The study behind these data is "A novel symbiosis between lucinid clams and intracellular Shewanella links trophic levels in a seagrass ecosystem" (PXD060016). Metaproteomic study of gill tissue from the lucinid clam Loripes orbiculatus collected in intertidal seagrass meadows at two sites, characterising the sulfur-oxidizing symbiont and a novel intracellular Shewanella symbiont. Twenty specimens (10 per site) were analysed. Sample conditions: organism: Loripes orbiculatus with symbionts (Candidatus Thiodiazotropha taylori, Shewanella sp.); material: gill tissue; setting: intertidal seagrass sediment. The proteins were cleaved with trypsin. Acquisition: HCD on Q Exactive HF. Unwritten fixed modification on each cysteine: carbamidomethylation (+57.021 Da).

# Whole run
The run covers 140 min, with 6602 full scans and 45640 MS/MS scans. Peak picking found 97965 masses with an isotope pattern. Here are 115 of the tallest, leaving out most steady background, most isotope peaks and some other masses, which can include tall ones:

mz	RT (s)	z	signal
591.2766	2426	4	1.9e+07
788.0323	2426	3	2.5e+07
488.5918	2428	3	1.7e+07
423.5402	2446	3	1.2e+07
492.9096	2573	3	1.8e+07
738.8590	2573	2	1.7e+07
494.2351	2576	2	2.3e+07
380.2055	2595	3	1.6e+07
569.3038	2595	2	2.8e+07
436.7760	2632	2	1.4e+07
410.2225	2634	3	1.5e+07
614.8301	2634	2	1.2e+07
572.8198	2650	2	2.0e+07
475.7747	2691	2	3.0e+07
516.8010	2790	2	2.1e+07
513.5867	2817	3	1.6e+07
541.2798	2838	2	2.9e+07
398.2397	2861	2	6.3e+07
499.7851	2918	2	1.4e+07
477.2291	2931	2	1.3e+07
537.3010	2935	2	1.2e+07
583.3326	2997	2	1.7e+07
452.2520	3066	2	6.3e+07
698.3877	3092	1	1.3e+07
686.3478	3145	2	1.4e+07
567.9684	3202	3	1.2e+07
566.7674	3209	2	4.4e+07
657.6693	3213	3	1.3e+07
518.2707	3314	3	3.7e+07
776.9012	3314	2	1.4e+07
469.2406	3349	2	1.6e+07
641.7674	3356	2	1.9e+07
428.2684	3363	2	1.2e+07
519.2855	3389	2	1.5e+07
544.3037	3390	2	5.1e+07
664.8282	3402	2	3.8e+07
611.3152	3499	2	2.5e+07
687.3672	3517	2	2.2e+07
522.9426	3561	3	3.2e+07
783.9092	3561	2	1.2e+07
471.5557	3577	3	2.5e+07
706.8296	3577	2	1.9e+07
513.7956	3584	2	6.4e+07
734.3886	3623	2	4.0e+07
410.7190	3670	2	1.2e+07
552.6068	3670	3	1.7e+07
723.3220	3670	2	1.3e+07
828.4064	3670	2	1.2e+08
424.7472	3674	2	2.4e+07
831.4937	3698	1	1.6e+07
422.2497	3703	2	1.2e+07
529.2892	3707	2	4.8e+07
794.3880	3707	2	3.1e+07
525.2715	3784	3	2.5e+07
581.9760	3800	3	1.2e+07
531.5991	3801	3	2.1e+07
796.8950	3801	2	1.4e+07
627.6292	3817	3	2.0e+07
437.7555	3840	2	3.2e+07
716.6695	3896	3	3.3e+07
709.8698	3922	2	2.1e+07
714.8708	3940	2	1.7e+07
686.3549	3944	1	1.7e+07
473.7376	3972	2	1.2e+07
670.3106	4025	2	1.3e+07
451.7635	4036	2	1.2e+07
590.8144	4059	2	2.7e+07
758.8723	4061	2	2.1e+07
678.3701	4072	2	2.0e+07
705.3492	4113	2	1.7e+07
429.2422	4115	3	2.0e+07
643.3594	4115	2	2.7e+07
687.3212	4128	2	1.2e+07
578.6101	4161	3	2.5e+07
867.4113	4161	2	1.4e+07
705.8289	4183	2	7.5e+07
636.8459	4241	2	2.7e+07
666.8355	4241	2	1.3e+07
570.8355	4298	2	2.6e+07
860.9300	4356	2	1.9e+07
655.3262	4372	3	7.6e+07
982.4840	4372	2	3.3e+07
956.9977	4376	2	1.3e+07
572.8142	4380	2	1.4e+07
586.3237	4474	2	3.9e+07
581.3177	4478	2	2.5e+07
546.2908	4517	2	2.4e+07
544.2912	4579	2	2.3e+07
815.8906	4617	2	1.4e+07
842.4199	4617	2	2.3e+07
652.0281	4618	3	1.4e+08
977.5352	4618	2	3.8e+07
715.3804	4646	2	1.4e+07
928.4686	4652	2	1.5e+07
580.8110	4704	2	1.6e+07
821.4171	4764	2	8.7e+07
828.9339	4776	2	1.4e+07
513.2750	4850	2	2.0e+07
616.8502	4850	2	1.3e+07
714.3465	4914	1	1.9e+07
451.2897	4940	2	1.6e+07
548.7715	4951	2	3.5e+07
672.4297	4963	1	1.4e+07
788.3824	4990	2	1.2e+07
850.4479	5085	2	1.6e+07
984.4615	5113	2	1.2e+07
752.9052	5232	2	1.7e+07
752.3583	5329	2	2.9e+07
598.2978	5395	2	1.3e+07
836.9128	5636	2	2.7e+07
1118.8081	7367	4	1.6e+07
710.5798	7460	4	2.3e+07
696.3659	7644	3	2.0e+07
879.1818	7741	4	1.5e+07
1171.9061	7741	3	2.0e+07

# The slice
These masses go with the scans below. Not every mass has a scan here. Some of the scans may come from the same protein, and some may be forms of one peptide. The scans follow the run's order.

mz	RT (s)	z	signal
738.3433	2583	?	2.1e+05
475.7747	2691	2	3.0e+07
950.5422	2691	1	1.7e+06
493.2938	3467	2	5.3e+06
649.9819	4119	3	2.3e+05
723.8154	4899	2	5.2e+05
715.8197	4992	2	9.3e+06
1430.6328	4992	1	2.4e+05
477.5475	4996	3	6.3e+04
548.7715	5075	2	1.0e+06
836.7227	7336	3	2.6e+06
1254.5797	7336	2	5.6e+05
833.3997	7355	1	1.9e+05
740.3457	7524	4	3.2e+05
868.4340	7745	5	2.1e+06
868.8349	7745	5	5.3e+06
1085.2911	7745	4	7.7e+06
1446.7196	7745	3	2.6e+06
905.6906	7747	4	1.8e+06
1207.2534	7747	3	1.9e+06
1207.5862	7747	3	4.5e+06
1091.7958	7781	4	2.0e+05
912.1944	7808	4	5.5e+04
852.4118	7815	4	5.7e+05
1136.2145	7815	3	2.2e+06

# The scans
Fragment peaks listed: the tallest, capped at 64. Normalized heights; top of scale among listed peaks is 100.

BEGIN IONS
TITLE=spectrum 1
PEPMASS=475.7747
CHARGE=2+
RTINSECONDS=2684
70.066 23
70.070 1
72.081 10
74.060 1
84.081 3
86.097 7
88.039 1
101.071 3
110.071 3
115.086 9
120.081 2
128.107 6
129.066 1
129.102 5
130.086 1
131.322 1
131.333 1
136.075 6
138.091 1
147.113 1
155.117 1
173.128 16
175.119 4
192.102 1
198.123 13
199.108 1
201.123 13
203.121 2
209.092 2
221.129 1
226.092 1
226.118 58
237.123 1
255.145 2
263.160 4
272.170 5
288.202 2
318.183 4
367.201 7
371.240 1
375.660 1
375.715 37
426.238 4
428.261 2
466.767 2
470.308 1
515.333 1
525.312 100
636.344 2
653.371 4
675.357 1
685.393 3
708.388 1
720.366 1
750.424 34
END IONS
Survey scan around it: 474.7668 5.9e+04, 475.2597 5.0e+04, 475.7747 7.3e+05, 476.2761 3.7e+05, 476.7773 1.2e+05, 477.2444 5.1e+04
Hits: {"VTPQPGVPR": "99%"}
Fragment matches:
y1 +R: 175.119
y2 +P: 272.170
y3 +V: 371.240
y4 +G: 428.261
y5 +P: 525.312
y5 2+: 263.160
y6 +Q: 653.371
y7 +P: 750.424
y7 2+: 375.715
b2 +VT: 201.123
b4 +PQ: 426.238
y2-NH3: 255.145
y6-NH3: 636.344
y7-NH3 2+: 367.201
a2: 173.128
precursor-H2O 2+: 466.767
PQ-CO internal: 198.123
TP internal: 199.108
PQ internal: 226.118
Imm-P: 70.066
Imm-V: 72.081
Imm-T: 74.060
Imm-Q: 101.071

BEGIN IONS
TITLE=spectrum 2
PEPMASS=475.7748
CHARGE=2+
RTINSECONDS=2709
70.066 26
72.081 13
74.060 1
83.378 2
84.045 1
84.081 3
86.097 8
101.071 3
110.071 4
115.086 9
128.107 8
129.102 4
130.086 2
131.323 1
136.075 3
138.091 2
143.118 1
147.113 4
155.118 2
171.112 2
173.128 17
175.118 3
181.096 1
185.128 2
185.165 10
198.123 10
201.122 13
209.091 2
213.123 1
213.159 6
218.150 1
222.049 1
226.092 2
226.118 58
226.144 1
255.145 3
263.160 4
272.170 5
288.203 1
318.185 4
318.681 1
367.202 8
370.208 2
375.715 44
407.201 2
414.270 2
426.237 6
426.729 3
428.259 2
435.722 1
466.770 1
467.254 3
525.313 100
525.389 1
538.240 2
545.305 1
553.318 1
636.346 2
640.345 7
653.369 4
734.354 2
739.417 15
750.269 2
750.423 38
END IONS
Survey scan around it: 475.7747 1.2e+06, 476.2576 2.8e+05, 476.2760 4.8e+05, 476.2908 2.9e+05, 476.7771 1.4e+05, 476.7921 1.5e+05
The same precursor as scan 1 and at about the same time. Recurring here: that scan's y1, y2, y4, y5, y5 2+, y6, y7 and y7 2+.
Hits: {"VTPQPGVPR": "98%"}
Fragment matches:
y1 +R: 175.118
y2 +P: 272.170
y4 +GV: 428.259
y5 +P: 525.313
y5 2+: 263.160
y6 +Q: 653.369
y7 +P: 750.423
y7 2+: 375.715
b2 +VT: 201.122
b4 +PQ: 426.237
y2-NH3: 255.145
y6-NH3: 636.346
y7-NH3 2+: 367.202
a2: 173.128
precursor-H2O 2+: 466.770
precursor-NH3 2+: 467.254
PQ-CO internal: 198.123
PQ internal: 226.118
Imm-P: 70.066
Imm-V: 72.081
Imm-T: 74.060
Imm-Q-NH3: 84.045
Imm-Q: 101.071

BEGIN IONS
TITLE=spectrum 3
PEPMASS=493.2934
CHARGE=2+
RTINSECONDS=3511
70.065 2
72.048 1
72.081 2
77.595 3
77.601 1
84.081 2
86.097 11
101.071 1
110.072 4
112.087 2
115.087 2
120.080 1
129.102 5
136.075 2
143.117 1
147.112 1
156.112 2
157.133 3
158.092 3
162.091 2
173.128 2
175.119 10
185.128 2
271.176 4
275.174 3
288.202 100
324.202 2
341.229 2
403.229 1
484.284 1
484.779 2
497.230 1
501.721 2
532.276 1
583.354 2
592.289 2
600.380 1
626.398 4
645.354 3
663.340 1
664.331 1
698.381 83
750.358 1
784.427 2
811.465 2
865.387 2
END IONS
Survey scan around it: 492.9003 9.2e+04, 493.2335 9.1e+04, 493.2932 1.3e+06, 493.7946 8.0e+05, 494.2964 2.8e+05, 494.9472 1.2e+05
Hits: {"ALRLEDIR": "99%"}
Fragment matches:
y1 +R: 175.119
y2 +I: 288.202
y3 +D: 403.229
y4 +E: 532.276
y5 +L: 645.354
b2 +AL: 185.128
b3 +R: 341.229
b5 +LE: 583.354
b6 +D: 698.381
b7 +I: 811.465
y1-NH3: 158.092
y2-NH3: 271.176
y6-NH3: 784.427
b3-NH3: 324.202
a2: 157.133
precursor-H2O 2+: 484.284
precursor-NH3 2+: 484.779
Imm-L/I: 86.097
Imm-R-NH3: 112.087

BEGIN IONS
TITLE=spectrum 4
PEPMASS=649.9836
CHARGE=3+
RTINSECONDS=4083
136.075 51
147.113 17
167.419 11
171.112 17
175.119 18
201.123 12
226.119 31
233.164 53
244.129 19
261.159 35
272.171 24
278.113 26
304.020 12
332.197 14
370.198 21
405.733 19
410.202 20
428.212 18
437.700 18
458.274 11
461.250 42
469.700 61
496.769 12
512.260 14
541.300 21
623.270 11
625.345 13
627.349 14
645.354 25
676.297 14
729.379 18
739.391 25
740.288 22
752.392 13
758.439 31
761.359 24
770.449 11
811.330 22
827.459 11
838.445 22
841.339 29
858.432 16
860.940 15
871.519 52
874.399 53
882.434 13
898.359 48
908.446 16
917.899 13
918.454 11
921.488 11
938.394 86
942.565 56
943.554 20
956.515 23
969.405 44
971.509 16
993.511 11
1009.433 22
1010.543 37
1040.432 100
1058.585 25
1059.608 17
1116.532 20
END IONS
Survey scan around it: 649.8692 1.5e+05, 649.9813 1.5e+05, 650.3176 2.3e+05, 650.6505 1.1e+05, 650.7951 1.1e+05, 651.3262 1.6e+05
Hits: {"[+26.0157]-KGHYLNVTAPTADEM[+15.9949]MK": "45%", "[+26.0157]-KGHYLNVTAPTADEMM[+15.9949]K": "30%", "another sequence or form": "25%"}
The site of the modification is ambiguous.
Fragment matches for the first candidate:
y1 +K: 147.113
y6: 740.288
y7 +T: 841.339
y8 +P: 938.394
y8 2+: 469.700
y9 +A: 1009.433
b4: 512.260
b5 +L: 625.345
b6 +N: 739.391
b6 2+: 370.198
b7 +V: 838.445
b9 +TA: 1010.543
y6-CH4SO: 676.297
y8-CH4SO: 874.399
y8-CH4SO 2+: 437.700
b8-H2O: 921.488
b8-H2O 2+: 461.250
b9-NH3: 993.511
b9-H2O 2+: 496.769
Imm-Y: 136.075

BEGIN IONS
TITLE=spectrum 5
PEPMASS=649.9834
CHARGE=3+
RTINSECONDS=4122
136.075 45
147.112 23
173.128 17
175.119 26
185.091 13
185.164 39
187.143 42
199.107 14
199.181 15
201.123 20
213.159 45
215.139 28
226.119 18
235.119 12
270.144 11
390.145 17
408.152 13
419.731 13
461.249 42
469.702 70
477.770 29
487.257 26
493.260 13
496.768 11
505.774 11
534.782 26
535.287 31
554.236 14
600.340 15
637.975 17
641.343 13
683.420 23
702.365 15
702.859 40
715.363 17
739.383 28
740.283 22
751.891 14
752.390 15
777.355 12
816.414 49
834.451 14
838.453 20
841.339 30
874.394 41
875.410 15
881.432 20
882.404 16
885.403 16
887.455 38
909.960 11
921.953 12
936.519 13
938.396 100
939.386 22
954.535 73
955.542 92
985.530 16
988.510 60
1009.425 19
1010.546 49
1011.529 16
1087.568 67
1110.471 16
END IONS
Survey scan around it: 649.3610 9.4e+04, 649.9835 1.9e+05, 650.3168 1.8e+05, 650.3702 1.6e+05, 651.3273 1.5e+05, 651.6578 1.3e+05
Hits: {"[+26.0157]-KGHYLNVTAPTADEMM[+15.9949]K": "35%", "[+26.0157]-KGHYLNVTAPTADEM[+15.9949]MK": "30%", "another sequence or form": "35%"}
The site of the modification is ambiguous.
Fragment matches for the first candidate:
y1 +K: 147.112
y4 +EMM[+15.9949]: 554.236
y6 +AD: 740.283
y7 +T: 841.339
y8 +P: 938.396
y8 2+: 469.702
y9 +A: 1009.425
y10 +T: 1110.471
b6: 739.383
b7 +V: 838.453
b7 2+: 419.731
b9 +TA: 1010.546
b9 2+: 505.774
y8-CH4SO: 874.394
b8-H2O 2+: 461.249
b9-H2O 2+: 496.768
TAP internal: 270.144
Imm-Y: 136.075

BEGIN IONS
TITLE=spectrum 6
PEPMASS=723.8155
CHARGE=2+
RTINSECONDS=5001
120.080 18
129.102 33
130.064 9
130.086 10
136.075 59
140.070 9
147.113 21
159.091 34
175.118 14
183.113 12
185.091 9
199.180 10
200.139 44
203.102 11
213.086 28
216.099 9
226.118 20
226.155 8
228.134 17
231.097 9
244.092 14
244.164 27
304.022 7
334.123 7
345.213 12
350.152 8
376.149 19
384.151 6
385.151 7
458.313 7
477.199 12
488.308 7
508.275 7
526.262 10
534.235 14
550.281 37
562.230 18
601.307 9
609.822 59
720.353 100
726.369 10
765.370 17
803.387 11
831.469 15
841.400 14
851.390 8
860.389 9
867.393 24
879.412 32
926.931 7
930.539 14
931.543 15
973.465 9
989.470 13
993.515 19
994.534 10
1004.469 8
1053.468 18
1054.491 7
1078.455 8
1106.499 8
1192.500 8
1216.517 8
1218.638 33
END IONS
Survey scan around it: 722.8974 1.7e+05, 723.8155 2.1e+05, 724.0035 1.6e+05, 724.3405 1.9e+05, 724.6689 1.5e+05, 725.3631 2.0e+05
Hits: {"ETYWM[+15.9949]PDYTPK": "99%"}
Fragment matches:
y1 +K: 147.113
y2 +P: 244.164
y3 +T: 345.213
y4 +Y: 508.275
y6 +PD: 720.353
y7 +M[+15.9949]: 867.393
y8 +W: 1053.468
y9 +Y: 1216.517
b2 +ET: 231.097
y1-H2O: 129.102
y1-NH3: 130.086
y2-H2O: 226.155
y7-CH4SO: 803.387
y8-CH4SO: 989.470
b2-H2O: 213.086
b3-H2O: 376.149
b4-H2O: 562.230
a2: 203.102
PDYT internal: 477.199
Imm-Y: 136.075
Imm-W: 159.091

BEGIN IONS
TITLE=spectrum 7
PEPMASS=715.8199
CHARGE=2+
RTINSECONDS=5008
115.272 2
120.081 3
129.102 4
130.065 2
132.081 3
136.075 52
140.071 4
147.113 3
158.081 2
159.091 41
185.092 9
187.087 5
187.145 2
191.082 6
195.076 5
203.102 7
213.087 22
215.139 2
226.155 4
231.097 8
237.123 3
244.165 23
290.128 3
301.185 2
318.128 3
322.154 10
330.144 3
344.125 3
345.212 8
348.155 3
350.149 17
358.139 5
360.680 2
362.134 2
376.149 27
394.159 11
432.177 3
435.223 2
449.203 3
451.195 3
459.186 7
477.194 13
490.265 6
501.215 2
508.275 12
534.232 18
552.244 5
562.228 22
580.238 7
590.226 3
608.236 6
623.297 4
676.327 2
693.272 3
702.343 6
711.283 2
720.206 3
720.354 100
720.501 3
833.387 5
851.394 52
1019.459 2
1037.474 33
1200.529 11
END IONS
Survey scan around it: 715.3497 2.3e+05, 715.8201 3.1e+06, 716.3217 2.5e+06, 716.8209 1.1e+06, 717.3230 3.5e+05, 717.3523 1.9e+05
Against scan 6, this peptide measures about 15.99 Da lighter. The peaks in common include scan 6's b2, y1, y2, y3, y4 and y6. Shifted by that mass: that scan's y7 to 851.394, y8 to 1037.474, y9 to 1200.529.
Hits: {"ETYWMPDYTPK": "99%"}
Fragment matches:
y1 +K: 147.113
y2 +P: 244.165
y3 +T: 345.212
y4 +Y: 508.275
y5 +D: 623.297
y6 +P: 720.354
y6 2+: 360.680
y7 +M: 851.394
y8 +W: 1037.474
y9 +Y: 1200.529
b2 +ET: 231.097
b3 +Y: 394.159
b4 +W: 580.238
b5 +M: 711.283
y1-H2O: 129.102
y2-H2O: 226.155
y4-H2O: 490.265
y6-H2O: 702.343
y7-H2O: 833.387
y8-H2O: 1019.459
b2-H2O: 213.087
b3-H2O: 376.149
b4-H2O: 562.228
b5-H2O: 693.272
a2: 203.102
a4: 552.244
WM internal: 318.128
YW-CO internal: 322.154
MPD internal: 344.125
YW internal: 350.149
TYW internal: 451.195
PDYT internal: 477.194
Imm-Y: 136.075
Imm-W: 159.091

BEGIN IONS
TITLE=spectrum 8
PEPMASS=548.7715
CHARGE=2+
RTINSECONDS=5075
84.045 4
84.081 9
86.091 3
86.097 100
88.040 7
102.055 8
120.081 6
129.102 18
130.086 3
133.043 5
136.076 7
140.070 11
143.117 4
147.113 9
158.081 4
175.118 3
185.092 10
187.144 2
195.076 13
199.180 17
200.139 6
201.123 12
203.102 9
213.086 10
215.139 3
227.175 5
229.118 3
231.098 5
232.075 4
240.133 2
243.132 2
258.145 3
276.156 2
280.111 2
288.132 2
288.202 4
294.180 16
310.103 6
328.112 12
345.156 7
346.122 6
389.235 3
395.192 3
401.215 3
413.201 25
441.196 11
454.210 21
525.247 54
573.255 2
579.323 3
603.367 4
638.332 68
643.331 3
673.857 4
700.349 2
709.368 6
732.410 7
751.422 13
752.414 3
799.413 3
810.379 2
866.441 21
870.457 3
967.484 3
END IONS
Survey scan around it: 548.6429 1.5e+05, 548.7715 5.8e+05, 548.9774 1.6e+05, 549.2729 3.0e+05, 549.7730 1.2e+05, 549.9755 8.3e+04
Hits: {"ETDILACFK": "99%"}
Fragment matches:
y1 +K: 147.113
y2 +F: 294.180
y3 +C: 454.210
y4 +A: 525.247
y5 +L: 638.332
y6 +I: 751.422
y7 +D: 866.441
y8 +T: 967.484
b2 +ET: 231.098
b3 +D: 346.122
b6 +ILA: 643.331
y1-H2O: 129.102
y1-NH3: 130.086
b2-H2O: 213.086
b3-H2O: 328.112
b4-H2O: 441.196
a1: 102.055
a2: 203.102
IL-CO internal: 199.180
DI-CO internal: 201.123
IL internal: 227.175
DI internal: 229.118
AC internal: 232.075
LAC internal: 345.156
Imm-E-H2O: 84.045
Imm-K-NH3: 84.081
Imm-L/I: 86.097
Imm-D: 88.040
Imm-F: 120.081
Imm-C(cam): 133.043

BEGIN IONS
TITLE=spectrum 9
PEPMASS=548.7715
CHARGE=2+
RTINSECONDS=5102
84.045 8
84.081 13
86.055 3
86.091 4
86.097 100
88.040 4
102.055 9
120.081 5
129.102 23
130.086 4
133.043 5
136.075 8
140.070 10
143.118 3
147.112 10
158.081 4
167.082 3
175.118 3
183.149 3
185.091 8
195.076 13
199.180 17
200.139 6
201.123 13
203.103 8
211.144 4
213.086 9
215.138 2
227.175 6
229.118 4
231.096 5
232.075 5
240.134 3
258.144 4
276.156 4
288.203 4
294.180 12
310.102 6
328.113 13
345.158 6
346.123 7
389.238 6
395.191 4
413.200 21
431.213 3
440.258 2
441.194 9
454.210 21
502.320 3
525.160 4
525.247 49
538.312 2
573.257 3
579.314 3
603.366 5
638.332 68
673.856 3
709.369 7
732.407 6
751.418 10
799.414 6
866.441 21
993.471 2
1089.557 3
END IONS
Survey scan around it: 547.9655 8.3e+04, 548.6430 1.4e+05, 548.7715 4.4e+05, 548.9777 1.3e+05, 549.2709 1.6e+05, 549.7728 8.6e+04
Same precursor as scan 8 and at about the same time. Shared peaks include scan 8's b3, y1, y2, y3, y4, y5, y6 and y7.
Hits: {"ETDILACFK": "99%"}
Fragment matches:
y1 +K: 147.112
y2 +F: 294.180
y3 +C: 454.210
y4 +A: 525.247
y5 +L: 638.332
y6 +I: 751.418
y7 +D: 866.441
b2 +ET: 231.096
b3 +D: 346.123
y1-H2O: 129.102
y1-NH3: 130.086
b2-H2O: 213.086
b3-H2O: 328.113
b4-H2O: 441.194
a1: 102.055
a2: 203.103
IL-CO internal: 199.180
DI-CO internal: 201.123
IL internal: 227.175
DI internal: 229.118
AC internal: 232.075
LAC internal: 345.158
Imm-E-H2O: 84.045
Imm-K-NH3: 84.081
Imm-L/I: 86.097
Imm-D: 88.040
Imm-F: 120.081
Imm-C(cam): 133.043

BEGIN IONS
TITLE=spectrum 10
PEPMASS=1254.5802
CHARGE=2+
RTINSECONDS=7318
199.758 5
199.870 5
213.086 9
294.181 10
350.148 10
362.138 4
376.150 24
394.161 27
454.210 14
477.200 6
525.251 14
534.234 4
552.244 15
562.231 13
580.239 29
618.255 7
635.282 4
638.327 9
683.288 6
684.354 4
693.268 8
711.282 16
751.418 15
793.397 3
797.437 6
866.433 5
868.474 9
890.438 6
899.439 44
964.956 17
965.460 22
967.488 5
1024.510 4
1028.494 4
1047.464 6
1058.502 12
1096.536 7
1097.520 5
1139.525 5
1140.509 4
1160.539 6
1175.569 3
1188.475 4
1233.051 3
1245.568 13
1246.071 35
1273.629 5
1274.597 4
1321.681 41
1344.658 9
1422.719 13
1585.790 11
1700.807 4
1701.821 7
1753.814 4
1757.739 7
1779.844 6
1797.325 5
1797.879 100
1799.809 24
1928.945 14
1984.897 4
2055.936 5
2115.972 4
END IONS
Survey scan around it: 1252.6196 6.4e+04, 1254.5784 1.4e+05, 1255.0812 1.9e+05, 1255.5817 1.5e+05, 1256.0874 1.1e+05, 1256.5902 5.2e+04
Compared with scan 7, the neutral mass is about 1077.52 Da heavier. The peaks in common include scan 7's b3, b4 and b5. Moved by the same mass: scan 7's y2 to 1321.681 (y11 here), y3 to 1422.719 (y12 here), y4 to 1585.790 (y13 here), y5 to 1700.807 (y14 here), y6 to 1797.879 (y15 here).
Hits: {"ETYWMPDYTPKETDILACFK": "99%"}
Fragment matches:
y2 +FK: 294.181
y3 +C: 454.210
y4 +A: 525.251
y5 +L: 638.327
y6 +I: 751.418
y7 +D: 866.433
y8 +T: 967.488
y9 +E: 1096.536
y11 +PK: 1321.681
y12 +T: 1422.719
y13 +Y: 1585.790
y13 2+: 793.397
y14 +D: 1700.807
y15 +P: 1797.879
y15 2+: 899.439
y16 2+ +M: 964.956
y18 2+ +YW: 1139.525
b3 +ETY: 394.161
b4 +W: 580.239
b5 +M: 711.282
b14: 1757.739
y15-H2O: 1779.844
y15-H2O 2+: 890.438
b2-H2O: 213.086
b3-H2O: 376.150
b4-H2O: 562.231
b5-H2O: 693.268
a4: 552.244
a5: 683.288
precursor-H2O 2+: 1245.568
precursor-NH3 2+: 1246.071
YW internal: 350.148
PDYT internal: 477.200
PKETDI internal: 684.354
y16 2+ M+1: 965.460
y14 M+1: 1701.821

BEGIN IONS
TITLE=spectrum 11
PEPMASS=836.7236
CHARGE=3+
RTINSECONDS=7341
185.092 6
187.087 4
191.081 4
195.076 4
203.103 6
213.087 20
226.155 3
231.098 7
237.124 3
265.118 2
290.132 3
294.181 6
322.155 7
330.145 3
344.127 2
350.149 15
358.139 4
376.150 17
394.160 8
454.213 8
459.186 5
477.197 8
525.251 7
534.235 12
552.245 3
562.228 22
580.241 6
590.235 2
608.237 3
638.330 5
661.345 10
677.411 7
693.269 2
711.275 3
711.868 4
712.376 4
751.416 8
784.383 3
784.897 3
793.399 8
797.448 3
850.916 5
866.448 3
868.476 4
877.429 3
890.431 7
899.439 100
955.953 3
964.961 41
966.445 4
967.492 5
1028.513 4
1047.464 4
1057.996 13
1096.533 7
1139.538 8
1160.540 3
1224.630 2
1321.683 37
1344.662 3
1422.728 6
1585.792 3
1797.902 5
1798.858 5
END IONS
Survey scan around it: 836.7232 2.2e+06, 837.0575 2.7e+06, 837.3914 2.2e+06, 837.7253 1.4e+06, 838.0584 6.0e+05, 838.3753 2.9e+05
Same neutral mass as scan 10, in a different charge state and at about the same time. Shared peaks include scan 10's y9, y11, y12, y13, y13 2+, y15 2+, y16 2+ and y18 2+.
Hits: {"ETYWMPDYTPKETDILACFK": "99%"}
Fragment matches:
y2 +FK: 294.181
y3 +C: 454.213
y4 +A: 525.251
y5 +L: 638.330
y6 +I: 751.416
y7 +D: 866.448
y8 +T: 967.492
y9 +E: 1096.533
y10 +K: 1224.630
y11 +P: 1321.683
y11 2+: 661.345
y12 +T: 1422.728
y12 2+: 711.868
y13 +Y: 1585.792
y13 2+: 793.399
y14 2+ +D: 850.916
y15 2+ +P: 899.439
y16 2+ +M: 964.961
y17 2+ +W: 1057.996
y18 2+ +Y: 1139.538
b2 +ET: 231.098
b3 +Y: 394.160
b4 +W: 580.241
b5 +M: 711.275
y15-H2O 2+: 890.431
y16-H2O 2+: 955.953
b2-H2O: 213.087
b3-H2O: 376.150
b4-H2O: 562.228
b5-H2O: 693.269
a2: 203.103
a4: 552.245
PK internal: 226.155
TY-CO internal: 237.124
TY internal: 265.118
YW-CO internal: 322.155
MPD internal: 344.127
YW internal: 350.149
PDYT internal: 477.197
y12 2+ M+1: 712.376

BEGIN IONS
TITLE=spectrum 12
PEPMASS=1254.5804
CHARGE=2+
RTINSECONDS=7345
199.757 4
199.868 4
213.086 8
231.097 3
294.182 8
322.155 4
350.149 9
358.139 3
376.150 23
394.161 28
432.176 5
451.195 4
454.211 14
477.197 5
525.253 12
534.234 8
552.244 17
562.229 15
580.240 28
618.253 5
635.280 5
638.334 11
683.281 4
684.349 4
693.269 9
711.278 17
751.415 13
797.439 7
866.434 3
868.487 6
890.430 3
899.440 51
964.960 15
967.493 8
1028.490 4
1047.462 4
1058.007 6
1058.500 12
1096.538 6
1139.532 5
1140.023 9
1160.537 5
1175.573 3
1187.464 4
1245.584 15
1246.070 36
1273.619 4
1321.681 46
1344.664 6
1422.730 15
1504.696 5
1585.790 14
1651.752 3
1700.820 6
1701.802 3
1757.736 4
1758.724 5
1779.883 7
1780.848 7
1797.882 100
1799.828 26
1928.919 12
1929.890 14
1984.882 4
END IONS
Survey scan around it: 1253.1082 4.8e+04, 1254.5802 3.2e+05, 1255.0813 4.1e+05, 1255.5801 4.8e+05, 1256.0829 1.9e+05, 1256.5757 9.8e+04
The same precursor as scan 10 and at about the same time. The peaks in common include that scan's y11, y12, y13, y14, y15, y15 2+, y16 2+ and y18 2+.
Hits: {"ETYWMPDYTPKETDILACFK": "99%"}
Fragment matches:
y2 +FK: 294.182
y3 +C: 454.211
y4 +A: 525.253
y5 +L: 638.334
y6 +I: 751.415
y7 +D: 866.434
y8 +T: 967.493
y9 +E: 1096.538
y11 +PK: 1321.681
y12 +T: 1422.730
y13 +Y: 1585.790
y14 +D: 1700.820
y15 +P: 1797.882
y15 2+: 899.440
y16 +M: 1928.919
y16 2+: 964.960
y17 2+ +W: 1058.007
y18 2+ +Y: 1139.532
b2 +ET: 231.097
b3 +Y: 394.161
b4 +W: 580.240
b5 +M: 711.278
b9: 1187.464
b14: 1757.736
y15-H2O: 1779.883
y15-NH3: 1780.848
y15-H2O 2+: 890.430
b2-H2O: 213.086
b3-H2O: 376.150
b4-H2O: 562.229
b5-H2O: 693.269
a4: 552.244
a5: 683.281
precursor-H2O 2+: 1245.584
precursor-NH3 2+: 1246.070
YW-CO internal: 322.155
YW internal: 350.149
TYW internal: 451.195
PDYT internal: 477.197
y17 2+ M+1: 1058.500

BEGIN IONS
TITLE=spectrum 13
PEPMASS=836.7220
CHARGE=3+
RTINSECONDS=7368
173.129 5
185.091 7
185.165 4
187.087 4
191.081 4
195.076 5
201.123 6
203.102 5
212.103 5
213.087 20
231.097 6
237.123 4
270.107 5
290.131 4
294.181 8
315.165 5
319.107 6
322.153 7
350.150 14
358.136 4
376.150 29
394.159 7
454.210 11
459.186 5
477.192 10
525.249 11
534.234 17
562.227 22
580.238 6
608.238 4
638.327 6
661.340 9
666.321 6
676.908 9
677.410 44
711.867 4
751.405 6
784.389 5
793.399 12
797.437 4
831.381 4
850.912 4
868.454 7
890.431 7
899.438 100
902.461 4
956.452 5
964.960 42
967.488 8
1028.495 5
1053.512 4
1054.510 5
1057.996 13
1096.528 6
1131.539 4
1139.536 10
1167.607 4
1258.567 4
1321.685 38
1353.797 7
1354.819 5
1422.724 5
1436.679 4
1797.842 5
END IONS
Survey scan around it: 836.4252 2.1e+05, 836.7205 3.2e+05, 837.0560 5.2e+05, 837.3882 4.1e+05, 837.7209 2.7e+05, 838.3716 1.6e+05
The same neutral mass as scan 10, in a different charge state. The peaks in common include that scan's y8, y9, y11, y12, y13 2+, y15 2+, y16 2+ and y18 2+.
Hits: {"ETYWMPDYTPKETDILACFK": "99%"}
Fragment matches:
y2 +FK: 294.181
y3 +C: 454.210
y4 +A: 525.249
y5 +L: 638.327
y6 +I: 751.405
y8 +TD: 967.488
y9 +E: 1096.528
y11 +PK: 1321.685
y11 2+: 661.340
y12 +T: 1422.724
y12 2+: 711.867
y13 2+ +Y: 793.399
y14 2+ +D: 850.912
y15 2+ +P: 899.438
y16 2+ +M: 964.960
y17 2+ +W: 1057.996
y18 2+ +Y: 1139.536
b2 +ET: 231.097
b3 +Y: 394.159
b4 +W: 580.238
y13-H2O 2+: 784.389
y15-H2O 2+: 890.431
y16-NH3 2+: 956.452
b2-H2O: 213.087
b3-H2O: 376.150
b4-H2O: 562.227
a2: 203.102
YW-CO internal: 322.153
YW internal: 350.150

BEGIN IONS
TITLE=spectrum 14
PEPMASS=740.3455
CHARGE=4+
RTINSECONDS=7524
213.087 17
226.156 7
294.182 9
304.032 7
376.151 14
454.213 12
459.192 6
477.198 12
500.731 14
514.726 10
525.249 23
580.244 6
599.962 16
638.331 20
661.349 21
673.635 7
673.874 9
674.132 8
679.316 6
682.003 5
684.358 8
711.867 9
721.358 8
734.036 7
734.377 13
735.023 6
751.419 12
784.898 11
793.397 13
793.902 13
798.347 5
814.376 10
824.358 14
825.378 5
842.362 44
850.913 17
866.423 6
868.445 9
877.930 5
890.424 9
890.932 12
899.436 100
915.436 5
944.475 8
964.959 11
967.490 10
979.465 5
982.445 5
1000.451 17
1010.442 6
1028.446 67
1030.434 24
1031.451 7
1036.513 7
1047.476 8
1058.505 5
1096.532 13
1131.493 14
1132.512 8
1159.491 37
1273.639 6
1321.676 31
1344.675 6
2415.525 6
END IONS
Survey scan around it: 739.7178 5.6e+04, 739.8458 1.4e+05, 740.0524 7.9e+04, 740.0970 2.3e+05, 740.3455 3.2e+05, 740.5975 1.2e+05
Hits: {"EYRETYWMPDYTPKETDILACFK at M+2": "99%"}
Fragment matches:
y2 +FK: 294.182
y3 +C: 454.213
y4 +A: 525.249
y5 +L: 638.331
y6 +I: 751.419
y8 +TD: 967.490
y9 +E: 1096.532
y11 +PK: 1321.676
y11 2+: 661.349
y12 2+ +T: 711.867
y13 2+ +Y: 793.397
y14 2+ +D: 850.913
y15 2+ +P: 899.436
y15 3+: 599.962
y16 2+ +M: 964.959
b6: 842.362
b7 +W: 1028.446
b7 2+: 514.726
b8 +M: 1159.491
b8 2+: 580.244
y6-NH3: 734.377
y13-NH3 2+: 784.898
y15-H2O 2+: 890.424
y15-NH3 2+: 890.932
b6-H2O: 824.358
b7-H2O: 1010.442
a6: 814.376
a7: 1000.451
a8: 1131.493
PD internal: 213.087
PK internal: 226.156
PDY internal: 376.151
PDYT internal: 477.198
PKETDI internal: 684.358
y13 2+ M+1: 793.902

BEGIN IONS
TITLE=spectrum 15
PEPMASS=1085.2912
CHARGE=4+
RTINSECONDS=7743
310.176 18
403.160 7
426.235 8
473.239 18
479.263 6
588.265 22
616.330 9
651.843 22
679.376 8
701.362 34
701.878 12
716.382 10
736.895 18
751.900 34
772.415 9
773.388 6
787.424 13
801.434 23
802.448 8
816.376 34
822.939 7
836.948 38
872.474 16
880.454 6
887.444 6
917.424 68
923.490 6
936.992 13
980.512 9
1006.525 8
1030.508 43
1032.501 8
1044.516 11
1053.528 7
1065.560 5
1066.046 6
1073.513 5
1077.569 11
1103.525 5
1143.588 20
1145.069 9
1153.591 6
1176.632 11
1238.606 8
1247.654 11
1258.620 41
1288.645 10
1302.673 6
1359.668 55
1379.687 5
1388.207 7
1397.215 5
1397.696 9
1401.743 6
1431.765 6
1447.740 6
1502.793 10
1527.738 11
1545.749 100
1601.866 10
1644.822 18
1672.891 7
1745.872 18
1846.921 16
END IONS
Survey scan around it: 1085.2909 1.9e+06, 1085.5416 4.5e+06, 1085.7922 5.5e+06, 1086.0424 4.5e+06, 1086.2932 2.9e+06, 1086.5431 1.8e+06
Hits: {"VTPQPGVPREEVAAAVAAESSTGTWTTVWTDLLTDLDYYK": "99%"}
Fragment matches:
y2 +YK: 310.176
y3 +Y: 473.239
y4 +D: 588.265
y6 +DL: 816.376
y7 +T: 917.424
y8 +L: 1030.508
y9 +L: 1143.588
y10 +D: 1258.620
y11 +T: 1359.668
y12 +W: 1545.749
y13 +V: 1644.822
y14 +T: 1745.872
y15 +T: 1846.921
b4: 426.235
b7 +PGV: 679.376
b14: 1431.765
b14 2+: 716.382
b15 +A: 1502.793
b15 2+: 751.900
b16 +V: 1601.866
b16 2+: 801.434
b17 +A: 1672.891
b17 2+: 836.948
b18 2+ +A: 872.474
b19 2+ +E: 936.992
b20 2+ +S: 980.512
b24 2+: 1153.591
b28 2+: 1397.215
y12-H2O: 1527.738
b22-NH3 2+: 1066.046
b24-NH3 2+: 1145.069
b26-NH3 2+: 1288.645
b28-H2O 2+: 1388.207
WTD internal: 403.160
PQPGV internal: 479.263

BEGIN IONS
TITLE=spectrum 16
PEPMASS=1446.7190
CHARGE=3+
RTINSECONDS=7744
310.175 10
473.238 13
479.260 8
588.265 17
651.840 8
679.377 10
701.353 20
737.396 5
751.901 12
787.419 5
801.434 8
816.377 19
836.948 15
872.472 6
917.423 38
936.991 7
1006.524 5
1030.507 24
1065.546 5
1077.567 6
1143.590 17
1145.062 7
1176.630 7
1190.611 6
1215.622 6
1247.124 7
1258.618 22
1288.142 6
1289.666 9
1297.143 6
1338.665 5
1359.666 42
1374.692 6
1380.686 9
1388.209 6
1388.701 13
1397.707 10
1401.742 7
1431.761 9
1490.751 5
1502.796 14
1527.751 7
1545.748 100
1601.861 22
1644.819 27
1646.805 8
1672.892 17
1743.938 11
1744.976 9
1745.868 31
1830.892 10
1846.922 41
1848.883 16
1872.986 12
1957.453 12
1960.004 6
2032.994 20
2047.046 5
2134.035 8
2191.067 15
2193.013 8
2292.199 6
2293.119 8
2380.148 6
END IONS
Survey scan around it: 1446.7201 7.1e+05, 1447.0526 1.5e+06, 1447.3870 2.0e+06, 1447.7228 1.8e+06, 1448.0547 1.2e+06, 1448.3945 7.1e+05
The same neutral mass as scan 15, in a different charge state and at about the same time. The peaks in common include scan 15's y8, y9, y10, y11, y12, y13, y14 and y15.
Hits: {"VTPQPGVPREEVAAAVAAESSTGTWTTVWTDLLTDLDYYK": "99%"}
Fragment matches:
y2 +YK: 310.175
y3 +Y: 473.238
y4 +D: 588.265
y5 +L: 701.353
y6 +D: 816.377
y7 +T: 917.423
y8 +L: 1030.507
y9 +L: 1143.590
y10 +D: 1258.618
y11 +T: 1359.666
y12 +W: 1545.748
y13 +V: 1644.819
y14 +T: 1745.868
y15 +T: 1846.922
y16 +W: 2032.994
y17 +T: 2134.035
y18 +G: 2191.067
b7: 679.377
b11: 1190.611
b14 +VAA: 1431.761
b15 +A: 1502.796
b15 2+: 751.901
b16 +V: 1601.861
b16 2+: 801.434
b17 +A: 1672.892
b17 2+: 836.948
b18 +A: 1743.938
b18 2+: 872.472
b19 +E: 1872.986
b19 2+: 936.991
b20 +S: 1960.004
b21 +S: 2047.046
b26 2+: 1297.143
y12-H2O: 1527.751
b22-H2O 2+: 1065.546
b24-NH3 2+: 1145.062
b26-H2O 2+: 1288.142
b27-H2O 2+: 1338.665
b28-H2O 2+: 1388.209
b28-NH3 2+: 1388.701
PQPGV internal: 479.260

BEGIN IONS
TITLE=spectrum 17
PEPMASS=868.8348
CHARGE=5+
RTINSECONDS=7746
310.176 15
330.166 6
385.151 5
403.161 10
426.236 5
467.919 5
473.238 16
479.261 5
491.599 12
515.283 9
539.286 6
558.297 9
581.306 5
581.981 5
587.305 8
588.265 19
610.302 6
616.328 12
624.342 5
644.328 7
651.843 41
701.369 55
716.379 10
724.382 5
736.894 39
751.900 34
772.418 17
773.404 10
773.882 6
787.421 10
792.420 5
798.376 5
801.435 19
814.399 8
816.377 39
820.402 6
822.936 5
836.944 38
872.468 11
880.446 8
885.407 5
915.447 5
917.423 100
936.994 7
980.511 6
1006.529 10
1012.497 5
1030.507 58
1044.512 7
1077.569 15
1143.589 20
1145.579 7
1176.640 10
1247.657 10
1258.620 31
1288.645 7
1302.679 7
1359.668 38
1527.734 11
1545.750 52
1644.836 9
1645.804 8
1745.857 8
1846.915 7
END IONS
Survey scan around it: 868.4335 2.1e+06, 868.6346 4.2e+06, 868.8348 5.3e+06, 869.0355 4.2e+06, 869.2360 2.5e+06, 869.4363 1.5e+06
Hits: {"VTPQPGVPREEVAAAVAAESSTGTWTTVWTDLLTDLDYYK at M+2": "99%"}
Fragment matches:
y2 +YK: 310.176
y3 +Y: 473.238
y4 +D: 588.265
y6 +DL: 816.377
y7 +T: 917.423
y8 +L: 1030.507
y9 +L: 1143.589
y10 +D: 1258.620
y11 +T: 1359.668
y12 +W: 1545.750
y14 +TV: 1745.857
y15 +T: 1846.915
b4: 426.236
b14 2+: 716.379
b15 2+ +A: 751.900
b16 2+ +V: 801.435
b17 2+ +A: 836.944
b18 2+ +A: 872.468
b19 2+ +E: 936.994
b20 2+ +S: 980.511
y6-H2O: 798.376
y8-H2O: 1012.497
y12-H2O: 1527.734
y13-NH3 2+: 814.399
y15-NH3 2+: 915.447
b11-NH3 2+: 587.305
b16-H2O 2+: 792.420
b26-NH3 2+: 1288.645
b32-H2O 2+: 1645.804
TDL internal: 330.166
WTD-H2O internal: 385.151
WTD internal: 403.161
PQPGV internal: 479.261

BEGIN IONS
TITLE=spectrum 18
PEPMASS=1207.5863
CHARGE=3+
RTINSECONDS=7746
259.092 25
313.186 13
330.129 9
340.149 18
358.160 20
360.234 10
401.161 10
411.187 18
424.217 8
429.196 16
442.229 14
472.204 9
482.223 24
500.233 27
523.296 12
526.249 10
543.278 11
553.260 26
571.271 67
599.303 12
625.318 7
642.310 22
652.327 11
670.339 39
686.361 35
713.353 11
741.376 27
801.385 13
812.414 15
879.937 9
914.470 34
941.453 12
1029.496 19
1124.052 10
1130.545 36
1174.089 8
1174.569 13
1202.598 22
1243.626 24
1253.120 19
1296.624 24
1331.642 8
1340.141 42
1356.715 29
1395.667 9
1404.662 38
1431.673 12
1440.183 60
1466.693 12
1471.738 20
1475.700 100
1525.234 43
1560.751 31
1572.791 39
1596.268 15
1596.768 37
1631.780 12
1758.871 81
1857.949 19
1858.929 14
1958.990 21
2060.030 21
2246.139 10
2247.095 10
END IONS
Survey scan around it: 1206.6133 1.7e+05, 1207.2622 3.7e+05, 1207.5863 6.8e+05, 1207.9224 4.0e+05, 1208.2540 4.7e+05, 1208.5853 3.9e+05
Hits: {"EEVAAAVAAESSTGTWTTVWTDLLTDLDYYKGR at M+1": "99%"}
Fragment matches:
y3 +KGR: 360.234
y4 +Y: 523.296
y5 +Y: 686.361
y6 +D: 801.385
y7 +L: 914.470
y8 +D: 1029.496
y9 +T: 1130.545
y10 +L: 1243.626
y11 +L: 1356.715
y12 +D: 1471.738
y13 +T: 1572.791
y14 +W: 1758.871
y14 2+: 879.937
y15 +V: 1857.949
y16 +T: 1958.990
y17 +T: 2060.030
y19 2+ +TW: 1174.089
y20 2+ +G: 1202.598
y21 2+ +T: 1253.120
y22 2+ +S: 1296.624
y23 2+ +S: 1340.141
y24 2+ +E: 1404.662
y25 2+ +A: 1440.183
y26 2+ +A: 1475.700
y27 2+ +V: 1525.234
y28 2+ +A: 1560.751
y29 2+ +A: 1596.268
y30 2+ +A: 1631.780
b2 +EE: 259.092
b3 +V: 358.160
b4 +A: 429.196
b5 +A: 500.233
b6 +A: 571.271
b7 +V: 670.339
b8 +A: 741.376
b9 +A: 812.414
b10 +E: 941.453
y23-NH3 2+: 1331.642
y24-H2O 2+: 1395.667
y25-NH3 2+: 1431.673
y26-H2O 2+: 1466.693
b3-H2O: 340.149
b4-H2O: 411.187
b5-H2O: 482.223
b6-H2O: 553.260
b7-H2O: 652.327
a6: 543.278
VAAA internal: 313.186
y29 2+ M+1: 1596.768

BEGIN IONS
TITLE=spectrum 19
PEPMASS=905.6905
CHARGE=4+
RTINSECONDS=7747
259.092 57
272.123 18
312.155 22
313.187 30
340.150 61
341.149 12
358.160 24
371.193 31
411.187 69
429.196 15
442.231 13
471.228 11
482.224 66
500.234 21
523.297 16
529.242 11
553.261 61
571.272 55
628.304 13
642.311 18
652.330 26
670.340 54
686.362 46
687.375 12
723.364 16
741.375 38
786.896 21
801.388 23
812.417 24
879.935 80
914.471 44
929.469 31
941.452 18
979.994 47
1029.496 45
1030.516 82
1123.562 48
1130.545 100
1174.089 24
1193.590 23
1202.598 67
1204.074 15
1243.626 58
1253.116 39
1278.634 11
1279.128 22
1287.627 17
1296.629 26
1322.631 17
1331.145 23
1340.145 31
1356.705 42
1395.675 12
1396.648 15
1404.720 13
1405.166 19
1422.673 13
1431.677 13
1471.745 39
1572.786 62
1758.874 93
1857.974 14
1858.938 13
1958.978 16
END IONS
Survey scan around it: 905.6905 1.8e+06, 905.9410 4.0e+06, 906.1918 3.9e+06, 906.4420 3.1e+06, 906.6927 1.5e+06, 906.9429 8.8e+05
Hits: {"EEVAAAVAAESSTGTWTTVWTDLLTDLDYYKGR": "99%"}
Fragment matches:
y4: 523.297
y5 +Y: 686.362
y6 +D: 801.388
y7 +L: 914.471
y8 +D: 1029.496
y9 +T: 1130.545
y10 +L: 1243.626
y11 +L: 1356.705
y12 +D: 1471.745
y13 +T: 1572.786
y13 2+: 786.896
y14 +W: 1758.874
y14 2+: 879.935
y15 2+ +V: 929.469
y16 +T: 1958.978
y16 2+: 979.994
y17 2+ +T: 1030.516
y18 2+ +W: 1123.562
y19 2+ +T: 1174.089
y20 2+ +G: 1202.598
y21 2+ +T: 1253.116
y22 2+ +S: 1296.629
y23 2+ +S: 1340.145
b2 +EE: 259.092
b3 +V: 358.160
b4 +A: 429.196
b5 +A: 500.234
b6 +A: 571.272
b7 +V: 670.340
b8 +A: 741.375
b9 +A: 812.417
b10 +E: 941.452
y20-H2O 2+: 1193.590
y22-H2O 2+: 1287.627
y23-H2O 2+: 1331.145
y24-H2O 2+: 1395.675
y25-NH3 2+: 1431.677
b3-H2O: 340.150
b4-H2O: 411.187
b5-H2O: 482.224
b6-H2O: 553.261
b7-H2O: 652.330
b8-H2O: 723.364
AAE internal: 272.123
VAAA internal: 313.187
EVAA internal: 371.193

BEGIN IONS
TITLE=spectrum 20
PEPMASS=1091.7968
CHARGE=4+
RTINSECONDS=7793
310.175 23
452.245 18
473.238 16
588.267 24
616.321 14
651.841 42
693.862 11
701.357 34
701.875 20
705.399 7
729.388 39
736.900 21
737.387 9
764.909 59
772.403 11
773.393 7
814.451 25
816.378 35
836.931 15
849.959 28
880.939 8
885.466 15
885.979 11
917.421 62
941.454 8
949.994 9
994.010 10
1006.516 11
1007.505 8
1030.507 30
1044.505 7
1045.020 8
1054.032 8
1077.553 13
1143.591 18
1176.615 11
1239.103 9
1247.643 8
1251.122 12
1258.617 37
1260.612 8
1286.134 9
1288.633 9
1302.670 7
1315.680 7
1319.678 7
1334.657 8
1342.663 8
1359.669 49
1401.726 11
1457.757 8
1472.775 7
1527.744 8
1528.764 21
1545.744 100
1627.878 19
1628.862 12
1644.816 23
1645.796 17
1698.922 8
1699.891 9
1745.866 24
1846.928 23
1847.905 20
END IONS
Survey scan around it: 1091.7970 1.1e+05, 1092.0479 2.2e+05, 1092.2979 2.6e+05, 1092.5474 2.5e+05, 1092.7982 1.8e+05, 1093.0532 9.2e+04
Hits: {"[+26.0157]-VTPQPGVPREEVAAAVAAESSTGTWTTVWTDLLTDLDYYK": "25%", "another sequence or form": "75%"}
Fragment matches:
y2 +YK: 310.175
y3 +Y: 473.238
y4 +D: 588.267
y5 +L: 701.357
y6 +D: 816.378
y7 +T: 917.421
y8 +L: 1030.507
y9 +L: 1143.591
y10 +D: 1258.617
y11 +T: 1359.669
y12 +W: 1545.744
y13 +V: 1644.816
y14 +T: 1745.866
y15 +T: 1846.928
b4: 452.245
b7 +PGV: 705.399
b12: 1315.680
b13 2+ +A: 693.862
b14 +A: 1457.757
b14 2+: 729.388
b15 2+ +A: 764.909
b16 +V: 1627.878
b16 2+: 814.451
b17 +A: 1698.922
b17 2+: 849.959
b18 2+ +A: 885.466
b19 2+ +E: 949.994
y11-NH3: 1342.663
y12-H2O: 1527.744
b25-NH3 2+: 1251.122
b28-NH3 2+: 1401.726

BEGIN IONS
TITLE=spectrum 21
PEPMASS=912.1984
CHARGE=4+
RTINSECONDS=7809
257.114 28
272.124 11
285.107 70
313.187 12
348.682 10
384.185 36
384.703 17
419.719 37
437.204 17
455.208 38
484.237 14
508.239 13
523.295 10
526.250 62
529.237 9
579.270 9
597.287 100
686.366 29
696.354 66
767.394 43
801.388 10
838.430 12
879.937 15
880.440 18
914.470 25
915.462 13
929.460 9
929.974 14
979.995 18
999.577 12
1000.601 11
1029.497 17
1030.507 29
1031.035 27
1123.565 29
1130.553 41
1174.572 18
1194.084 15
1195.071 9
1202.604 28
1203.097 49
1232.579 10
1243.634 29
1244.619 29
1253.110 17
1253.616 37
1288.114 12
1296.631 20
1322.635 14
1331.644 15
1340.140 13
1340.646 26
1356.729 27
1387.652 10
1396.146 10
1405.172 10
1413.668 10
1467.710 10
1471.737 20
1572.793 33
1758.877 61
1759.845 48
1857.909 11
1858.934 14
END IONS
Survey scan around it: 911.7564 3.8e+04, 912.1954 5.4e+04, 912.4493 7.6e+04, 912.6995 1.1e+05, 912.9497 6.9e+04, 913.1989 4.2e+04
Relative to scan 19, this peptide measures about 26.03 Da heavier. Shared peaks include scan 19's y15 2+, y16 2+, y17 2+, y18 2+, y20 2+, y21 2+, y22 2+ and y23 2+. Moved by the same mass: that scan's b8 to 767.394, b9 to 838.430.
Hits: {"[+26.0157]-EEVAAAVAAESSTGTWTTVWTDLLTDLDYYKGR": "90%"}
Fragment matches:
y4: 523.295
y5 +Y: 686.366
y6 +D: 801.388
y7 +L: 914.470
y8 +D: 1029.497
y9 +T: 1130.553
y10 +L: 1243.634
y11 +L: 1356.729
y12 +D: 1471.737
y13 +T: 1572.793
y14 +W: 1758.877
y14 2+: 879.937
y15 +V: 1857.909
y15 2+: 929.460
y16 2+ +T: 979.995
y17 2+ +T: 1030.507
y18 2+ +W: 1123.565
y20 2+ +GT: 1202.604
y21 2+ +T: 1253.110
y22 2+ +S: 1296.631
y23 2+ +S: 1340.140
b2 +[+26.0157]-EE: 285.107
b4 +VA: 455.208
b5 +A: 526.250
b6 +A: 597.287
b7 +V: 696.354
b8 +A: 767.394
b9 +A: 838.430
y20-NH3 2+: 1194.084
y21-NH3 2+: 1244.619
y22-NH3 2+: 1288.114
y23-NH3 2+: 1331.644
y24-NH3 2+: 1396.146
b4-H2O: 437.204
b5-H2O: 508.239
b6-H2O: 579.270
a2: 257.114
AAE internal: 272.124
VAAA internal: 313.187
y14 2+ M+1: 880.440
y20 2+ M+1: 1203.097
y21 2+ M+1: 1253.616
y23 2+ M+1: 1340.646

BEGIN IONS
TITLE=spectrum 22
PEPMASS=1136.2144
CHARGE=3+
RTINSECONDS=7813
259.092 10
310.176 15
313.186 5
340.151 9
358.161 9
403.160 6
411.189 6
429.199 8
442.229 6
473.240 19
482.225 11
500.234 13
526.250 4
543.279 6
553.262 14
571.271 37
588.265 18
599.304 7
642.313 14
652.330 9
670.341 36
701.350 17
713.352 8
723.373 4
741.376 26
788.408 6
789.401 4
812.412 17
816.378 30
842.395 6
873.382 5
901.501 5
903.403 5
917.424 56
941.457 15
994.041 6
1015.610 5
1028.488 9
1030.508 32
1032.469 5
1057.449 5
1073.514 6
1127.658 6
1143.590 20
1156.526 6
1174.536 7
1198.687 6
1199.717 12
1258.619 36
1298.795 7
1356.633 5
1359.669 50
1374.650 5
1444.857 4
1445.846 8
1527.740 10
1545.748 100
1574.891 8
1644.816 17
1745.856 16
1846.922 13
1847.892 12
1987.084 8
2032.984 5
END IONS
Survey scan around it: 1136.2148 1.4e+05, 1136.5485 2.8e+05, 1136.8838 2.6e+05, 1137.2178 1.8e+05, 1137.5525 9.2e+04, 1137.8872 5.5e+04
Relative to scan 19, this peptide measures about 213.11 Da lighter. Recurring here: that scan's b3, b4, b5, b6, b7, b8, b9 and b10. Moved by the same mass: scan 19's y5 to 473.240 (y3 here), y6 to 588.265 (y4 here), y7 to 701.350 (y5 here), y8 to 816.378 (y6 here), y9 to 917.424 (y7 here).
Hits: {"EEVAAAVAAESSTGTWTTVWTDLLTDLDYYK": "99%"}
Fragment matches:
y2 +YK: 310.176
y3 +Y: 473.240
y4 +D: 588.265
y5 +L: 701.350
y6 +D: 816.378
y7 +T: 917.424
y8 +L: 1030.508
y9 +L: 1143.590
y10 +D: 1258.619
y11 +T: 1359.669
y12 +W: 1545.748
y13 +V: 1644.816
y14 +T: 1745.856
y15 +T: 1846.922
y16 +W: 2032.984
b2 +EE: 259.092
b3 +V: 358.161
b4 +A: 429.199
b5 +A: 500.234
b6 +A: 571.271
b7 +V: 670.341
b8 +A: 741.376
b9 +A: 812.412
b10 +E: 941.457
b11 +S: 1028.488
y12-H2O: 1527.740
b3-H2O: 340.151
b4-H2O: 411.189
b5-H2O: 482.225
b6-H2O: 553.262
b7-H2O: 652.330
b8-H2O: 723.373
b15-H2O: 1356.633
a6: 543.279
VAAA internal: 313.186
WTD internal: 403.160

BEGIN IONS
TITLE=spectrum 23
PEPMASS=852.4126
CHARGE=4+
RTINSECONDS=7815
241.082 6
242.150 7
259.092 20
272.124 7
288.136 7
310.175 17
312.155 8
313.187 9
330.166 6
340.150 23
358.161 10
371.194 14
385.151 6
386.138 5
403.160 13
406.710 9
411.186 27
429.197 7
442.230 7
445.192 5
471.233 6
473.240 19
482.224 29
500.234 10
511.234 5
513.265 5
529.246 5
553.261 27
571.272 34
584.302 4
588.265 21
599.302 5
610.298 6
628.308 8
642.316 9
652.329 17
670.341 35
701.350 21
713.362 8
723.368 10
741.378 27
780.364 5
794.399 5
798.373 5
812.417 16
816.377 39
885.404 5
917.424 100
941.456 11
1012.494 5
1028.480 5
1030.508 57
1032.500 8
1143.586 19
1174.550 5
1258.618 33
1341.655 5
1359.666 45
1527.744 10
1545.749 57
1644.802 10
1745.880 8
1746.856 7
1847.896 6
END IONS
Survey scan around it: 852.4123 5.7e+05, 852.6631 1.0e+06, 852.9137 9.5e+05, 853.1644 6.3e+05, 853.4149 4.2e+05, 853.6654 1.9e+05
Same neutral mass as scan 22, in a different charge state and at about the same time. The peaks in common include scan 22's y6, y7, y8, y9, y10, y11, y12 and y13.
Hits: {"EEVAAAVAAESSTGTWTTVWTDLLTDLDYYK": "99%"}
Fragment matches:
y2 +YK: 310.175
y3 +Y: 473.240
y4 +D: 588.265
y5 +L: 701.350
y6 +D: 816.377
y7 +T: 917.424
y8 +L: 1030.508
y9 +L: 1143.586
y10 +D: 1258.618
y11 +T: 1359.666
y12 +W: 1545.749
y13 +V: 1644.802
b2 +EE: 259.092
b3 +V: 358.161
b4 +A: 429.197
b5 +A: 500.234
b6 +A: 571.272
b7 +V: 670.341
b8 +A: 741.378
b9 +A: 812.417
b10 +E: 941.456
b11 +S: 1028.480
y6-H2O: 798.373
y8-H2O: 1012.494
y11-H2O: 1341.655
y12-H2O: 1527.744
b2-H2O: 241.082
b3-H2O: 340.150
b4-H2O: 411.186
b5-H2O: 482.224
b6-H2O: 553.261
b7-H2O: 652.329
b8-H2O: 723.368
b9-H2O: 794.399
a3: 330.166
VAA internal: 242.150
AAE internal: 272.124
TW internal: 288.136
VAAA internal: 313.187
EVAA internal: 371.194
WTD-H2O internal: 385.151
WTD internal: 403.160
TDLD internal: 445.192

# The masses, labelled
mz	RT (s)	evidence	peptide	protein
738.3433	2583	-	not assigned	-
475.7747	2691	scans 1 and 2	VTPQPGVPR	Form I ribulose bisphosphate carboxylase large subunit (A0A9E4N5G2)
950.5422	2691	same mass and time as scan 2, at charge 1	VTPQPGVPR	Form I ribulose bisphosphate carboxylase large subunit (A0A9E4N5G2)
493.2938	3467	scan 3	ALRLEDIR	Form I ribulose bisphosphate carboxylase large subunit (A0A9E4N5G2)
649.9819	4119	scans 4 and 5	[+26.0157]-KGHYLNVTAPTADEM[+15.9949]MK (only a guess)	Form I ribulose bisphosphate carboxylase large subunit (A0A9E4N5G2), if the peptide is right
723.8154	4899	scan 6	ETYWM[+15.9949]PDYTPK	Form I ribulose bisphosphate carboxylase large subunit (A0A9E4N5G2)
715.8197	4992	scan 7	ETYWMPDYTPK	Form I ribulose bisphosphate carboxylase large subunit (A0A9E4N5G2)
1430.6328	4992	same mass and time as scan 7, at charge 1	ETYWMPDYTPK	Form I ribulose bisphosphate carboxylase large subunit (A0A9E4N5G2)
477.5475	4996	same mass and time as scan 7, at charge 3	ETYWMPDYTPK	Form I ribulose bisphosphate carboxylase large subunit (A0A9E4N5G2)
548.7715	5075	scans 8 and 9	ETDILACFK	Form I ribulose bisphosphate carboxylase large subunit (A0A9E4N5G2)
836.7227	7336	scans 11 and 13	ETYWMPDYTPKETDILACFK	Form I ribulose bisphosphate carboxylase large subunit (A0A9E4N5G2)
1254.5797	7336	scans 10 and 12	ETYWMPDYTPKETDILACFK	Form I ribulose bisphosphate carboxylase large subunit (A0A9E4N5G2)
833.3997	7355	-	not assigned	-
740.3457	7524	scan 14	EYRETYWMPDYTPKETDILACFK at M+2	Form I ribulose bisphosphate carboxylase large subunit (A0A9E4N5G2)
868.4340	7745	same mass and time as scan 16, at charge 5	VTPQPGVPREEVAAAVAAESSTGTWTTVWTDLLTDLDYYK	Form I ribulose bisphosphate carboxylase large subunit (A0A9E4N5G2)
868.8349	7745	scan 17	VTPQPGVPREEVAAAVAAESSTGTWTTVWTDLLTDLDYYK at M+2	Form I ribulose bisphosphate carboxylase large subunit (A0A9E4N5G2)
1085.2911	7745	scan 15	VTPQPGVPREEVAAAVAAESSTGTWTTVWTDLLTDLDYYK	Form I ribulose bisphosphate carboxylase large subunit (A0A9E4N5G2)
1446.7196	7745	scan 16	VTPQPGVPREEVAAAVAAESSTGTWTTVWTDLLTDLDYYK	Form I ribulose bisphosphate carboxylase large subunit (A0A9E4N5G2)
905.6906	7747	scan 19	EEVAAAVAAESSTGTWTTVWTDLLTDLDYYKGR	Form I ribulose bisphosphate carboxylase large subunit (A0A9E4N5G2)
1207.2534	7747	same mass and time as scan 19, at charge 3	EEVAAAVAAESSTGTWTTVWTDLLTDLDYYKGR	Form I ribulose bisphosphate carboxylase large subunit (A0A9E4N5G2)
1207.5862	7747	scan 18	EEVAAAVAAESSTGTWTTVWTDLLTDLDYYKGR at M+1	Form I ribulose bisphosphate carboxylase large subunit (A0A9E4N5G2)
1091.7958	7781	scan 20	[+26.0157]-VTPQPGVPREEVAAAVAAESSTGTWTTVWTDLLTDLDYYK (only a guess)	Form I ribulose bisphosphate carboxylase large subunit (A0A9E4N5G2), if the peptide is right
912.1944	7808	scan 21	[+26.0157]-EEVAAAVAAESSTGTWTTVWTDLLTDLDYYKGR	Form I ribulose bisphosphate carboxylase large subunit (A0A9E4N5G2)
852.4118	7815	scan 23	EEVAAAVAAESSTGTWTTVWTDLLTDLDYYK	Form I ribulose bisphosphate carboxylase large subunit (A0A9E4N5G2)
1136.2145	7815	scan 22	EEVAAAVAAESSTGTWTTVWTDLLTDLDYYK	Form I ribulose bisphosphate carboxylase large subunit (A0A9E4N5G2)

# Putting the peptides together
- Scans 1, 2, 3, 6, 7, 8, 9, 10, 11, 12, 13, 14, 15, 16, 17, 18, 19, 21, 22 and 23: 9 peptides of Form I ribulose bisphosphate carboxylase large subunit (JAZ07_16005, A0A9E4N5G2, Candidatus Thiodiazotropha). These scans cover residues 11-75 and 124-131 of its 316 residues. Scans 4, 5 and 20 may belong here too.